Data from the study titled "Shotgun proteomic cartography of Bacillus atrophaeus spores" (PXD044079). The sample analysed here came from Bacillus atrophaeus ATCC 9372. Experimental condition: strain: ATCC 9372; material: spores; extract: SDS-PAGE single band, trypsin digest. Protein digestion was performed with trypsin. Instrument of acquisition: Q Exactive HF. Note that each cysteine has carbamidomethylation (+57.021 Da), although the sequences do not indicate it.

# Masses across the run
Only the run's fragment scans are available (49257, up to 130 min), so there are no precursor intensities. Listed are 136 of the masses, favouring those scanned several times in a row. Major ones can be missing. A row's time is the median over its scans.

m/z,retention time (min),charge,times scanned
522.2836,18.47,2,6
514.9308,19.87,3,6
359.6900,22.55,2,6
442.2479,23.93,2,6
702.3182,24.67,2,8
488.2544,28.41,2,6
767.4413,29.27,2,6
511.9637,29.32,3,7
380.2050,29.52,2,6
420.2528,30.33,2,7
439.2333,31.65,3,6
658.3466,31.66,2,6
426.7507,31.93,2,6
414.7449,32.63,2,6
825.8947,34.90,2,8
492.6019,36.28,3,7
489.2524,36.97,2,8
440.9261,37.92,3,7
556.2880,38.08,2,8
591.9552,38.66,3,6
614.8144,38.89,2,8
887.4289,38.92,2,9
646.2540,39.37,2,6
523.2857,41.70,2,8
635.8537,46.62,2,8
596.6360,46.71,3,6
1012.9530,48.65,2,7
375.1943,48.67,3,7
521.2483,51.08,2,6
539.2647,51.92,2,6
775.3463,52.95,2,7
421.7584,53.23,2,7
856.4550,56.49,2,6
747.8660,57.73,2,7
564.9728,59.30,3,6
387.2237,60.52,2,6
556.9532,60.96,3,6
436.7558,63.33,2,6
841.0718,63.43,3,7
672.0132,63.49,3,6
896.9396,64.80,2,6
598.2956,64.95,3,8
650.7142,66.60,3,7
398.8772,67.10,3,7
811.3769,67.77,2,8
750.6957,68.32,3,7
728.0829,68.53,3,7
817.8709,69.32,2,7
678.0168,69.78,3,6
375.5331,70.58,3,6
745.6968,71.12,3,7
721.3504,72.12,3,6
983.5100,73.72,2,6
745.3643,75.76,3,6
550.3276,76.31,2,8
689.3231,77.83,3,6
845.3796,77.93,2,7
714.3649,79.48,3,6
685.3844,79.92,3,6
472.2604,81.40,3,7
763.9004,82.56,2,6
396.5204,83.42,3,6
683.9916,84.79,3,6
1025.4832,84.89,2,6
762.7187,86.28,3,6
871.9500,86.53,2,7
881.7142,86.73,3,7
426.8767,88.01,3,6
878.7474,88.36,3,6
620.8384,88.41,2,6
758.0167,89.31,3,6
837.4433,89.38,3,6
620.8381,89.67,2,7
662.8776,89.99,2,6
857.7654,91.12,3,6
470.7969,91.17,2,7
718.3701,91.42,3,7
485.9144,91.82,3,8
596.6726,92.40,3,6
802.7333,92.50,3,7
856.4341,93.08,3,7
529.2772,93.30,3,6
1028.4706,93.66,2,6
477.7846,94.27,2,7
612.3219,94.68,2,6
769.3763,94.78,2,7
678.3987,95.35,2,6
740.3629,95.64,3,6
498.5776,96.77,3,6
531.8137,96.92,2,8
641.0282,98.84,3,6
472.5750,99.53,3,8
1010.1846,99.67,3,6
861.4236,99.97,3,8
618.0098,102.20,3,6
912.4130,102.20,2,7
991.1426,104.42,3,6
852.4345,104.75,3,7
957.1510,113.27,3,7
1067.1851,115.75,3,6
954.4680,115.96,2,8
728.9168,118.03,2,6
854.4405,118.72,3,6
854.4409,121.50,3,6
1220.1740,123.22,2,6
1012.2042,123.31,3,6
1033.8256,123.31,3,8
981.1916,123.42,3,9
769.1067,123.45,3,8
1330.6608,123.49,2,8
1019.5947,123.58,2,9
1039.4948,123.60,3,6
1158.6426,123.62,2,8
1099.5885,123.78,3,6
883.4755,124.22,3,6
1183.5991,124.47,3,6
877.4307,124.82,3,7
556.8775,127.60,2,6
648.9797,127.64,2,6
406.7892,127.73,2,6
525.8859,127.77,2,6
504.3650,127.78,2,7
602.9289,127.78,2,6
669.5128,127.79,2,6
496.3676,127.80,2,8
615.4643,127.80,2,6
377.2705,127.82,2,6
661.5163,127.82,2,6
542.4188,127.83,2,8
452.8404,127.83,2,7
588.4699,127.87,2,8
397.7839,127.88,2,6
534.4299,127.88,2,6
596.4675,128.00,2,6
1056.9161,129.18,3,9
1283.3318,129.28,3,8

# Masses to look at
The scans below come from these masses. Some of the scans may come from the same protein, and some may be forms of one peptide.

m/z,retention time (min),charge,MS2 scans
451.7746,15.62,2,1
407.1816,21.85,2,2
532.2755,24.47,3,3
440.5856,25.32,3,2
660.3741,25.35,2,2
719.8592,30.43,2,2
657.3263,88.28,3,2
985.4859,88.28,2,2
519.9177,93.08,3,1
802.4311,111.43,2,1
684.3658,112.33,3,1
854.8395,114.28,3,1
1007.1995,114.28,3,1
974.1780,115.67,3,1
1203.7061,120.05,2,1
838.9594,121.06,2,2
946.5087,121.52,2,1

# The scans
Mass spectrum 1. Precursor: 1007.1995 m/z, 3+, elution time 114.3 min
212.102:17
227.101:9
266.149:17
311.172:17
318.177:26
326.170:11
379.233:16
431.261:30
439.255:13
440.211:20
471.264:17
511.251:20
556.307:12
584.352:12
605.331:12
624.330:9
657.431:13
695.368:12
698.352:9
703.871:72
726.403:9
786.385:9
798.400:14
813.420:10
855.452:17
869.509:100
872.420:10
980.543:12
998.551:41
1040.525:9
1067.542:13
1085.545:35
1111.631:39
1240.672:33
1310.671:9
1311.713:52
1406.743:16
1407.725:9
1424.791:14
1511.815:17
First choice: NVKDVGLETEPNVEAIAELEPDLIIGNK
Confidence in the match: high, 99%
Peak annotations:
  212.102 internal PN
  227.101 internal EP
  311.172 internal PNV
  318.177 y3
  326.170 internal PDL
  431.261 y4
  439.255 internal PDLI
  440.211 b4-NH3
  511.251 internal PNVEA
  556.307 b5
  624.330 internal PNVEAI
  657.431 y6
  698.352 b13(2+)
  726.403 b7
  798.400 b15(2+)
  855.452 b8
  869.509 y8
  980.543 y9-H2O
  998.551 y9
  1067.542 b10-H2O
  1085.545 b10
  1111.631 y10
  1240.672 y11
  1311.713 y12
  1424.791 y13

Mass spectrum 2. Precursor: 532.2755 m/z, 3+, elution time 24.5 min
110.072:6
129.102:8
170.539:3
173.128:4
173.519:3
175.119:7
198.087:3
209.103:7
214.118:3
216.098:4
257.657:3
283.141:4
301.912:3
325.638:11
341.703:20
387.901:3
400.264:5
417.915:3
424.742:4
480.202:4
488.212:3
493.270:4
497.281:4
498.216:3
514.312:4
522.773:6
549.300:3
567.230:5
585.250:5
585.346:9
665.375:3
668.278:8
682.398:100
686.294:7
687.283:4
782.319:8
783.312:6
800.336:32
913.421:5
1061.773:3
First choice: HAMGTSTNIPANPKR
Confidence in the match: high, 99%
Peak annotations:
  110.072 imm. H
  175.119 y1
  198.087 internal TN-H2O
  209.103 b2
  216.098 internal TN
  257.657 y4(2+)
  283.141 internal PAN
  341.703 y6(2+)
  400.264 y3
  480.202 b5-H2O
  497.281 y4-NH3
  498.216 b5
  514.312 y4
  549.300 y10(2+)
  567.230 b6-H2O
  585.250 b6
  585.346 y5
  665.375 y6-NH3
  668.278 b7-H2O
  682.398 y6
  686.294 b7
  782.319 b8-H2O
  783.312 b8-NH3
  800.336 b8
  913.421 b9

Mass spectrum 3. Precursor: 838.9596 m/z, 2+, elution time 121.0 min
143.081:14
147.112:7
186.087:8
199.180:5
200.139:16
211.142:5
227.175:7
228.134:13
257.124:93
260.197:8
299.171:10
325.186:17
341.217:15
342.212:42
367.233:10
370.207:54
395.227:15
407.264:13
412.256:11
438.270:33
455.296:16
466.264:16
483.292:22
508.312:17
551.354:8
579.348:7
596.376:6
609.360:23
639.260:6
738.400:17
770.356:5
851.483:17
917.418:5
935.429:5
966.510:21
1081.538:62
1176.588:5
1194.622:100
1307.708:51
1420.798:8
First choice: AANLLLDDIETTFLK
Confidence in the match: high, 99%
Peak annotations:
  143.081 b2
  147.112 y1
  186.087 internal AN
  199.180 internal LL-CO
  200.139 internal NL-CO
  227.175 internal LL
  228.134 internal NL
  257.124 b3
  260.197 y2
  299.171 internal ANL
  341.217 internal NLL
  342.212 a4
  370.207 b4
  407.264 y3
  412.256 internal ANLL
  455.296 a5
  466.264 b5-NH3
  483.292 b5
  508.312 y4
  579.348 b6-NH3
  596.376 b6
  609.360 y5
  738.400 y6
  851.483 y7
  966.510 y8
  1081.538 y9
  1194.622 y10
  1307.708 y11
  1420.798 y12

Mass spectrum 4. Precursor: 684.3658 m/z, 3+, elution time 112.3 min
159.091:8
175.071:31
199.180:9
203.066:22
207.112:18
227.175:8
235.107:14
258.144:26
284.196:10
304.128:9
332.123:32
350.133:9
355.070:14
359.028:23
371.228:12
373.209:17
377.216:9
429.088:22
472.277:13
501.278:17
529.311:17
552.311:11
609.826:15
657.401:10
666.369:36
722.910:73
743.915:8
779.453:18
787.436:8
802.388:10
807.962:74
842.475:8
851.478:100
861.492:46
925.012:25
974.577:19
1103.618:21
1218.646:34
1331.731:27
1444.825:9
First choice: DSFSGIILDELGFKRPEK
Confidence in the match: high, 99%
Peak annotations:
  175.071 a2
  199.180 internal II-CO
  203.066 b2
  207.112 internal SF-CO
  227.175 internal II
  235.107 internal SF
  258.144 y2-H2O
  284.196 internal GII
  332.123 b3-H2O
  350.133 b3
  371.228 internal SGII
  373.209 y3
  529.311 y4
  552.311 y9(2+)
  609.826 y10(2+)
  657.401 y5
  666.369 y11(2+)
  722.910 y12(2+)
  779.453 y13(2+)
  807.962 y14(2+)
  842.475 y15-H2O(2+)
  851.478 y15(2+)
  861.492 y7
  925.012 y16(2+)
  974.577 y8
  1103.618 y9
  1218.646 y10
  1331.731 y11
  1444.825 y12

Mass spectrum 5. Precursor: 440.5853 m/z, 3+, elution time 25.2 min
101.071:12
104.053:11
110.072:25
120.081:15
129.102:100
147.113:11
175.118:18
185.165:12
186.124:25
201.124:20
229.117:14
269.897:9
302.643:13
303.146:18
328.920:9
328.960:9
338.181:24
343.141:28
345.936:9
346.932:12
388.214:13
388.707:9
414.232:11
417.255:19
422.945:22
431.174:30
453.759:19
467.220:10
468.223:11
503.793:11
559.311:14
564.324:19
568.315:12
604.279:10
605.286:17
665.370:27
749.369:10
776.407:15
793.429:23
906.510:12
First choice: GKEVIQTFNKR
Confidence in the match: high, 99%
Peak annotations:
  101.071 imm. Q
  120.081 imm. F
  175.118 y1
  186.124 b2
  388.214 y6-H2O(2+)
  388.707 y6-NH3(2+)
  414.232 b4
  417.255 y3
  453.759 y7(2+)
  564.324 y4
  665.370 y5
  776.407 y6-NH3
  793.429 y6
  906.510 y7

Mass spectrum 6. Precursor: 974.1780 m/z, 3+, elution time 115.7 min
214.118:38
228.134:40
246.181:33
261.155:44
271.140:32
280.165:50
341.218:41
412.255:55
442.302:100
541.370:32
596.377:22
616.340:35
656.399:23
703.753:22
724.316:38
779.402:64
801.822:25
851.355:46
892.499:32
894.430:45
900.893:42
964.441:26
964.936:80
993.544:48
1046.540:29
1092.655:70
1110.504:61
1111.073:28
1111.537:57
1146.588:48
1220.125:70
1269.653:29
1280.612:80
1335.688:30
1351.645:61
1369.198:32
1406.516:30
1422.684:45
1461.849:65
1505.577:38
First choice: IAPTVFAESLAGNWKDNLTLYANAVNK
Confidence in the match: fairly high, 90%
Peak annotations:
  261.155 y2
  616.340 y6
  779.402 y7
  892.499 y8
  993.544 y9
  1046.540 y19(2+)
  1111.073 y20(2+)
  1146.588 y21(2+)
  1220.125 y22(2+)
  1269.653 y23(2+)
  1335.688 y12

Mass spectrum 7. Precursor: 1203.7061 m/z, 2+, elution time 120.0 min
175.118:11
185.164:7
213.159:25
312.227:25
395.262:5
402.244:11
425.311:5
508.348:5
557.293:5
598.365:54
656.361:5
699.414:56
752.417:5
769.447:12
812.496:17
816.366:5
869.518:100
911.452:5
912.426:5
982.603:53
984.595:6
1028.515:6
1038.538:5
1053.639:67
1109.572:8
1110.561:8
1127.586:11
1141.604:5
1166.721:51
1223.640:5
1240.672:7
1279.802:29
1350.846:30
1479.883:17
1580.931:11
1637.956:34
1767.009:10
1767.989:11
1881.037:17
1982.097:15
First choice: IVVLTNEGTEALLALGITPVGAVR
Confidence in the match: high, 99%
Peak annotations:
  175.118 y1
  185.164 a2
  213.159 b2
  312.227 b3
  402.244 y4
  425.311 b4
  508.348 b5-H2O
  598.365 y6
  699.414 y7
  752.417 b7-NH3
  769.447 b7
  812.496 y8
  869.518 y9
  982.603 y10
  1038.538 b10-H2O
  1053.639 y11
  1109.572 b11-H2O
  1110.561 b11-NH3
  1127.586 b11
  1166.721 y12
  1223.640 b12-NH3
  1240.672 b12
  1279.802 y13
  1350.846 y14
  1479.883 y15
  1580.931 y16
  1637.956 y17
  1767.009 y18
  1881.037 y19
  1982.097 y20

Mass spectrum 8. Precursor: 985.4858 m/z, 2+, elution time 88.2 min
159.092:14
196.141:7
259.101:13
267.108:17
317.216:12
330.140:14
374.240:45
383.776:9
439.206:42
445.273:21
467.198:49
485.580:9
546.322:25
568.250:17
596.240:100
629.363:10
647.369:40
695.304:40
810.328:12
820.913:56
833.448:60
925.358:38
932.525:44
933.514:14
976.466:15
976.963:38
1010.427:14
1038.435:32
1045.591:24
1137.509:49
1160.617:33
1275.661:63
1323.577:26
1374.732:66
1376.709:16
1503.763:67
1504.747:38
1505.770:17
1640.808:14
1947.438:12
First choice: SGNAHEVDDIVWTTAGGIK
Confidence in the match: high, 99%
Peak annotations:
  159.092 imm. W
  259.101 b3
  267.108 internal HE
  317.216 y3
  330.140 b4
  374.240 y4
  445.273 y5
  467.198 b5
  546.322 y6
  596.240 b6
  629.363 y7-H2O
  647.369 y7
  695.304 b7
  810.328 b8
  820.913 y15(2+)
  833.448 y8
  925.358 b9
  932.525 y9
  976.466 precursor-H2O(2+)
  976.963 precursor-NH3(2+)
  1038.435 b10
  1045.591 y10
  1137.509 b11
  1160.617 y11
  1275.661 y12
  1323.577 b12
  1374.732 y13
  1503.763 y14
  1640.808 y15

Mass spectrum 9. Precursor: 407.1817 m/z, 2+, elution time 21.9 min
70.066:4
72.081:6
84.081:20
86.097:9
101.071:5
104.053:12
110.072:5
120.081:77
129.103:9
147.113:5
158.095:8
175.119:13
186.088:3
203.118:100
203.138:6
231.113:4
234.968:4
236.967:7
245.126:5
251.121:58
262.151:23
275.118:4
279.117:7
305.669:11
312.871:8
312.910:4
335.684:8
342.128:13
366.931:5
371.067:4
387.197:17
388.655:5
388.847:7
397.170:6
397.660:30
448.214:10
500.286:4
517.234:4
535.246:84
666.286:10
First choice: FMSGESR
Confidence in the match: high, 99%
Peak annotations:
  104.053 imm. M
  120.081 imm. F
  158.095 y1-NH3
  175.119 y1
  245.126 y2-NH3
  251.121 a2
  262.151 y2
  279.117 b2
  448.214 y4
  517.234 y5-H2O
  535.246 y5
  666.286 y6

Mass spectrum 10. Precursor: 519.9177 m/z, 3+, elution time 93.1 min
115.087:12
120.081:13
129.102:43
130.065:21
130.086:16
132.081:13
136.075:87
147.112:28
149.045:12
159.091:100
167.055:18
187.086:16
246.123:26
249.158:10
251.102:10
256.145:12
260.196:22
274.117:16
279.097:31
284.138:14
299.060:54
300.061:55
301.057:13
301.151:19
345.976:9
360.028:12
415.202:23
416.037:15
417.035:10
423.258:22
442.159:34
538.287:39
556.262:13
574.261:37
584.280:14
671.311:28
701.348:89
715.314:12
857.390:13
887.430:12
First choice: SWKGDPWYDYIK
Confidence in the match: high, 99%
Peak annotations:
  129.102 y1-H2O
  130.086 y1-NH3
  136.075 imm. Y
  147.112 y1
  159.091 imm. W
  246.123 a2
  251.102 internal YD-CO
  256.145 internal PW-CO
  260.196 y2
  274.117 b2
  279.097 internal YD
  284.138 internal PW
  301.151 internal KGD
  423.258 y3
  442.159 internal YDY
  538.287 y4
  574.261 b5
  671.311 b6
  701.348 y5
  857.390 b7
  887.430 y6

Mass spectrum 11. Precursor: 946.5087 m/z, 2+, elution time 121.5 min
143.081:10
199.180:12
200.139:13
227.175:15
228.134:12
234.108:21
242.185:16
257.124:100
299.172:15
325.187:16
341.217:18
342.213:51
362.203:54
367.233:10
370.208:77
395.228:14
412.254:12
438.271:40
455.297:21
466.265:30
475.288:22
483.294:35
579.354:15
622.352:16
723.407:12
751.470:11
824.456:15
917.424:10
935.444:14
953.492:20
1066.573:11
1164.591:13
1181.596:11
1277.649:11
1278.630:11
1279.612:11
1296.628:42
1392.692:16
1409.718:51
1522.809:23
Against scan 3, this peptide measures about 215.10 Da heavier. The peaks in common include scan 3's b2, b3, b4 and b5. Shifted by that mass: scan 3's y1 to 362.203 (y3 here), y2 to 475.288 (y4 here), y3 to 622.352 (y5 here), y4 to 723.407 (y6 here), y5 to 824.456 (y7 here).
First choice: AANLLLDDIETTFLKTN
Confidence in the match: high, 99%
Peak annotations:
  143.081 b2
  199.180 internal LL-CO
  200.139 internal NL-CO
  227.175 internal LL
  228.134 internal NL
  234.108 y2
  242.185 internal LK
  257.124 b3
  299.172 internal ANL
  341.217 internal NLL
  342.213 a4
  362.203 y3
  370.208 b4
  412.254 internal ANLL
  455.297 a5
  466.265 b5-NH3
  475.288 y4
  483.294 b5
  579.354 b6-NH3
  622.352 y5
  723.407 y6
  824.456 y7
  953.492 y8
  1066.573 y9
  1164.591 y10-NH3
  1181.596 y10
  1278.630 y11-H2O
  1279.612 y11-NH3
  1296.628 y11
  1392.692 y12-NH3
  1409.718 y12
  1522.809 y13

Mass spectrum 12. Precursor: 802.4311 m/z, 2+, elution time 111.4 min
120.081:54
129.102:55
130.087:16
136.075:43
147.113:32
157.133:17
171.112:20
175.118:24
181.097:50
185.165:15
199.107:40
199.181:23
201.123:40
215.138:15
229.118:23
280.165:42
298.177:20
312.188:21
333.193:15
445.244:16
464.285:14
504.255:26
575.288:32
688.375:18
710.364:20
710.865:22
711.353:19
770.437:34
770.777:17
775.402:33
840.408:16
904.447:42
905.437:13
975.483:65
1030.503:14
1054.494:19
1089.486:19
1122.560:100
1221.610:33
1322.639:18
First choice: IAPTVFAESLAGNWK
Confidence in the match: high, 99%
Peak annotations:
  120.081 imm. F
  129.102 y1-H2O
  130.087 y1-NH3
  147.113 y1
  157.133 a2
  171.112 internal PT-CO
  181.097 internal PT-H2O
  199.107 internal PT
  201.123 internal TV
  280.165 internal PTV-H2O
  298.177 internal PTV
  333.193 y2
  445.244 internal PTVF
  464.285 b5-H2O
  504.255 y4
  575.288 y5
  688.375 y6
  710.364 y13(2+)
  710.865 y13(2+)+i
  775.402 y7
  904.447 y8
  975.483 y9
  1122.560 y10
  1221.610 y11

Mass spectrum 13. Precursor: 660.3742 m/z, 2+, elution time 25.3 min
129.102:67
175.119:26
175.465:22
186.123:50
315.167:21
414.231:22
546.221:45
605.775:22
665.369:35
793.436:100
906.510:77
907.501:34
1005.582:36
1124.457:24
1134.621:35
The same neutral mass as scan 5, in a different charge state and at about the same time. The peaks in common include that scan's b2, b4, y1, y5, y6 and y7.
First choice: GKEVIQTFNKR
Confidence in the match: high, 99%
Peak annotations:
  175.119 y1
  186.123 b2
  315.167 b3
  414.231 b4
  665.369 y5
  793.436 y6
  906.510 y7
  1005.582 y8
  1134.621 y9

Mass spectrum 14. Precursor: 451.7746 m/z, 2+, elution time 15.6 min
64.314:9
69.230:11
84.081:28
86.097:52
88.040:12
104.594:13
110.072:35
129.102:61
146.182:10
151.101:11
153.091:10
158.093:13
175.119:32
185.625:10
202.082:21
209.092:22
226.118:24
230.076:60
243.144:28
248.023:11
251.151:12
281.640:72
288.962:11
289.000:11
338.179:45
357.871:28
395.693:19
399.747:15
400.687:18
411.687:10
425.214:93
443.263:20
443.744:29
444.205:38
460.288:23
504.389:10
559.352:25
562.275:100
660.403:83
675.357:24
First choice: NKTVSVVR
Confidence in the match: high, 99%
Peak annotations:
  84.081 imm. K-NH3
  158.093 y1-NH3
  175.119 y1
  226.118 b2-NH3
  243.144 b2
  443.263 b4
  460.288 y4
  559.352 y5
  660.403 y6

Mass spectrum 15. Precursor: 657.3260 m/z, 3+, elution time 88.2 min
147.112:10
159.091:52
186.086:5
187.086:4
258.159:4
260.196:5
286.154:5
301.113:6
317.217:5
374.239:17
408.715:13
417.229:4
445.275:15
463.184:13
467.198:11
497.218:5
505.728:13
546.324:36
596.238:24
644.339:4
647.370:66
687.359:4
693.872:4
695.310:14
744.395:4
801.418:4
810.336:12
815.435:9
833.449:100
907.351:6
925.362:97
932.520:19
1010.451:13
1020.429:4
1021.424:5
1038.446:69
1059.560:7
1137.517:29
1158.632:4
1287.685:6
Same neutral mass as scan 8, at another charge and at about the same time. Shared peaks include that scan's b11, y3, y4, y5, y6, y7, y8 and y9.
First choice: SGNAHEVDDIVWTTAGGIK
Confidence in the match: high, 99%
Peak annotations:
  147.112 y1
  159.091 imm. W
  186.086 internal NA
  258.159 internal VW-CO
  260.196 y2
  286.154 internal VW
  317.217 y3
  374.239 y4
  408.715 y8-NH3(2+)
  417.229 y8(2+)
  445.275 y5
  463.184 b9(2+)
  467.198 b5
  546.324 y6
  596.238 b6
  647.370 y7
  695.310 b7
  810.336 b8
  815.435 y8-H2O
  833.449 y8
  907.351 b9-H2O
  925.362 b9
  932.520 y9
  1010.451 a10
  1020.429 b10-H2O
  1021.424 b10-NH3
  1038.446 b10
  1137.517 b11

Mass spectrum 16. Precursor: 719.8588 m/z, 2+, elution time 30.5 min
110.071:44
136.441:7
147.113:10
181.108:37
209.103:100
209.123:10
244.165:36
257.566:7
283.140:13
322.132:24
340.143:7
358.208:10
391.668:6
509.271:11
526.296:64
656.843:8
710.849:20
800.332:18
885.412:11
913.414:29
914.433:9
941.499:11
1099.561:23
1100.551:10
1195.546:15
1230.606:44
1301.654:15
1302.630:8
Relative to scan 2, this peptide measures about 156.10 Da lighter. Shared peaks include scan 2's b2, b8 and b9. Shifted by that mass: scan 2's y3 to 244.165 (y2 here), y4 to 358.208 (y3 here), y6 to 526.296 (y5 here).
First choice: HAMGTSTNIPANPK
Confidence in the match: high, 99%
Peak annotations:
  110.071 imm. H
  147.113 y1
  181.108 a2
  209.103 b2
  244.165 y2
  283.140 internal PAN
  322.132 b3-H2O
  340.143 b3
  358.208 y3
  391.668 b8-H2O(2+)
  509.271 y5-NH3
  526.296 y5
  710.849 precursor-H2O(2+)
  800.332 b8
  913.414 b9
  941.499 y9
  1099.561 y11
  1195.546 b12
  1230.606 y12
  1301.654 y13

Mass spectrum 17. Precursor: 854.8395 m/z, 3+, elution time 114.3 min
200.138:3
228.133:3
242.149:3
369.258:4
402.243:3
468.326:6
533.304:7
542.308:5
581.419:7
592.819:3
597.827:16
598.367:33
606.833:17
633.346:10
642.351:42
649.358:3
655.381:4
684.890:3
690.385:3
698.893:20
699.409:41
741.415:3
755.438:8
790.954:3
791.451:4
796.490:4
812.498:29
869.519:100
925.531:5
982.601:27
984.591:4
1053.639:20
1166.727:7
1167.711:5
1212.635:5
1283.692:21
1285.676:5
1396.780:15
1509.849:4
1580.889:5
Relative to scan 7, this peptide measures about 156.10 Da heavier. Shared peaks include scan 7's y4, y6, y7, y8, y9, y10, y11 and y12. Moved by the same mass: scan 7's b2 to 369.258 (b3 here), b3 to 468.326 (b4 here), b4 to 581.419 (b5 here), b7 to 925.531 (b8 here), b11 to 1283.692 (b12 here).
First choice: RIVVLTNEGTEALLALGITPVGAVR
Confidence in the match: high, 99%
Peak annotations:
  228.133 internal VGA
  242.149 internal ALG
  369.258 b3
  402.243 y4
  468.326 b4
  533.304 b10-H2O(2+)
  542.308 b10(2+)
  581.419 b5
  597.827 b11-H2O(2+)
  598.367 y6
  606.833 b11(2+)
  633.346 b12-H2O(2+)
  642.351 b12(2+)
  690.385 b13-NH3(2+)
  698.893 b13(2+)
  699.409 y7
  755.438 b14(2+)
  790.954 b15(2+)
  791.451 b15(2+)+i
  796.490 b7
  812.498 y8
  869.519 y9
  925.531 b8
  982.601 y10
  1053.639 y11
  1166.727 y12
  1212.635 b11
  1283.692 b12
  1396.780 b13
  1509.849 b14
  1580.889 b15

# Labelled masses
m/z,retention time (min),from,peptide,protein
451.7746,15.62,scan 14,NKTVSVVR,Iron(III) dicitrate transporter binding lipoprotein (A0ABN3Z772)
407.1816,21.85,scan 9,FMSGESR,Iron(III) dicitrate transporter binding lipoprotein (A0ABN3Z772)
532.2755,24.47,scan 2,HAMGTSTNIPANPKR,Iron(III) dicitrate transporter binding lipoprotein (A0ABN3Z772)
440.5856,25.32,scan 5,GKEVIQTFNKR,Iron(III) dicitrate transporter binding lipoprotein (A0ABN3Z772)
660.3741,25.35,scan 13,GKEVIQTFNKR,Iron(III) dicitrate transporter binding lipoprotein (A0ABN3Z772)
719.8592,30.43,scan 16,HAMGTSTNIPANPK,Iron(III) dicitrate transporter binding lipoprotein (A0ABN3Z772)
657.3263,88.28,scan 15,SGNAHEVDDIVWTTAGGIK,Iron(III) dicitrate transporter binding lipoprotein (A0ABN3Z772)
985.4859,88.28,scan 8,SGNAHEVDDIVWTTAGGIK,Iron(III) dicitrate transporter binding lipoprotein (A0ABN3Z772)
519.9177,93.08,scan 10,SWKGDPWYDYIK,Iron(III) dicitrate transporter binding lipoprotein (A0ABN3Z772)
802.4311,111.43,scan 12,IAPTVFAESLAGNWK,Iron(III) dicitrate transporter binding lipoprotein (A0ABN3Z772)
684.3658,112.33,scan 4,DSFSGIILDELGFKRPEK,Iron(III) dicitrate transporter binding lipoprotein (A0ABN3Z772)
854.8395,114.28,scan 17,RIVVLTNEGTEALLALGITPVGAVR,Iron(III) dicitrate transporter binding lipoprotein (A0ABN3Z772)
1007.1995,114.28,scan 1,NVKDVGLETEPNVEAIAELEPDLIIGNK,Iron(III) dicitrate transporter binding lipoprotein (A0ABN3Z772)
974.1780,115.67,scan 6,IAPTVFAESLAGNWKDNLTLYANAVNK,Iron(III) dicitrate transporter binding lipoprotein (A0ABN3Z772)
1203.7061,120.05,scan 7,IVVLTNEGTEALLALGITPVGAVR,Iron(III) dicitrate transporter binding lipoprotein (A0ABN3Z772)
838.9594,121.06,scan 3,AANLLLDDIETTFLK,Iron(III) dicitrate transporter binding lipoprotein (A0ABN3Z772)
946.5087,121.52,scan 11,AANLLLDDIETTFLKTN,Iron(III) dicitrate transporter binding lipoprotein (A0ABN3Z772)

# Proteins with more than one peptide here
- Scans 1, 2, 3, 4, 5, 6, 7, 8, 9, 10, 11, 12, 13, 14, 15, 16 and 17: 15 peptides of Iron(III) dicitrate transporter binding lipoprotein (BATR1942_01785, A0ABN3Z772). These scans cover residues 42-92, 97-124, 137-163, 167-177, 190-204, 209-226 and 290-325 of its 325 residues.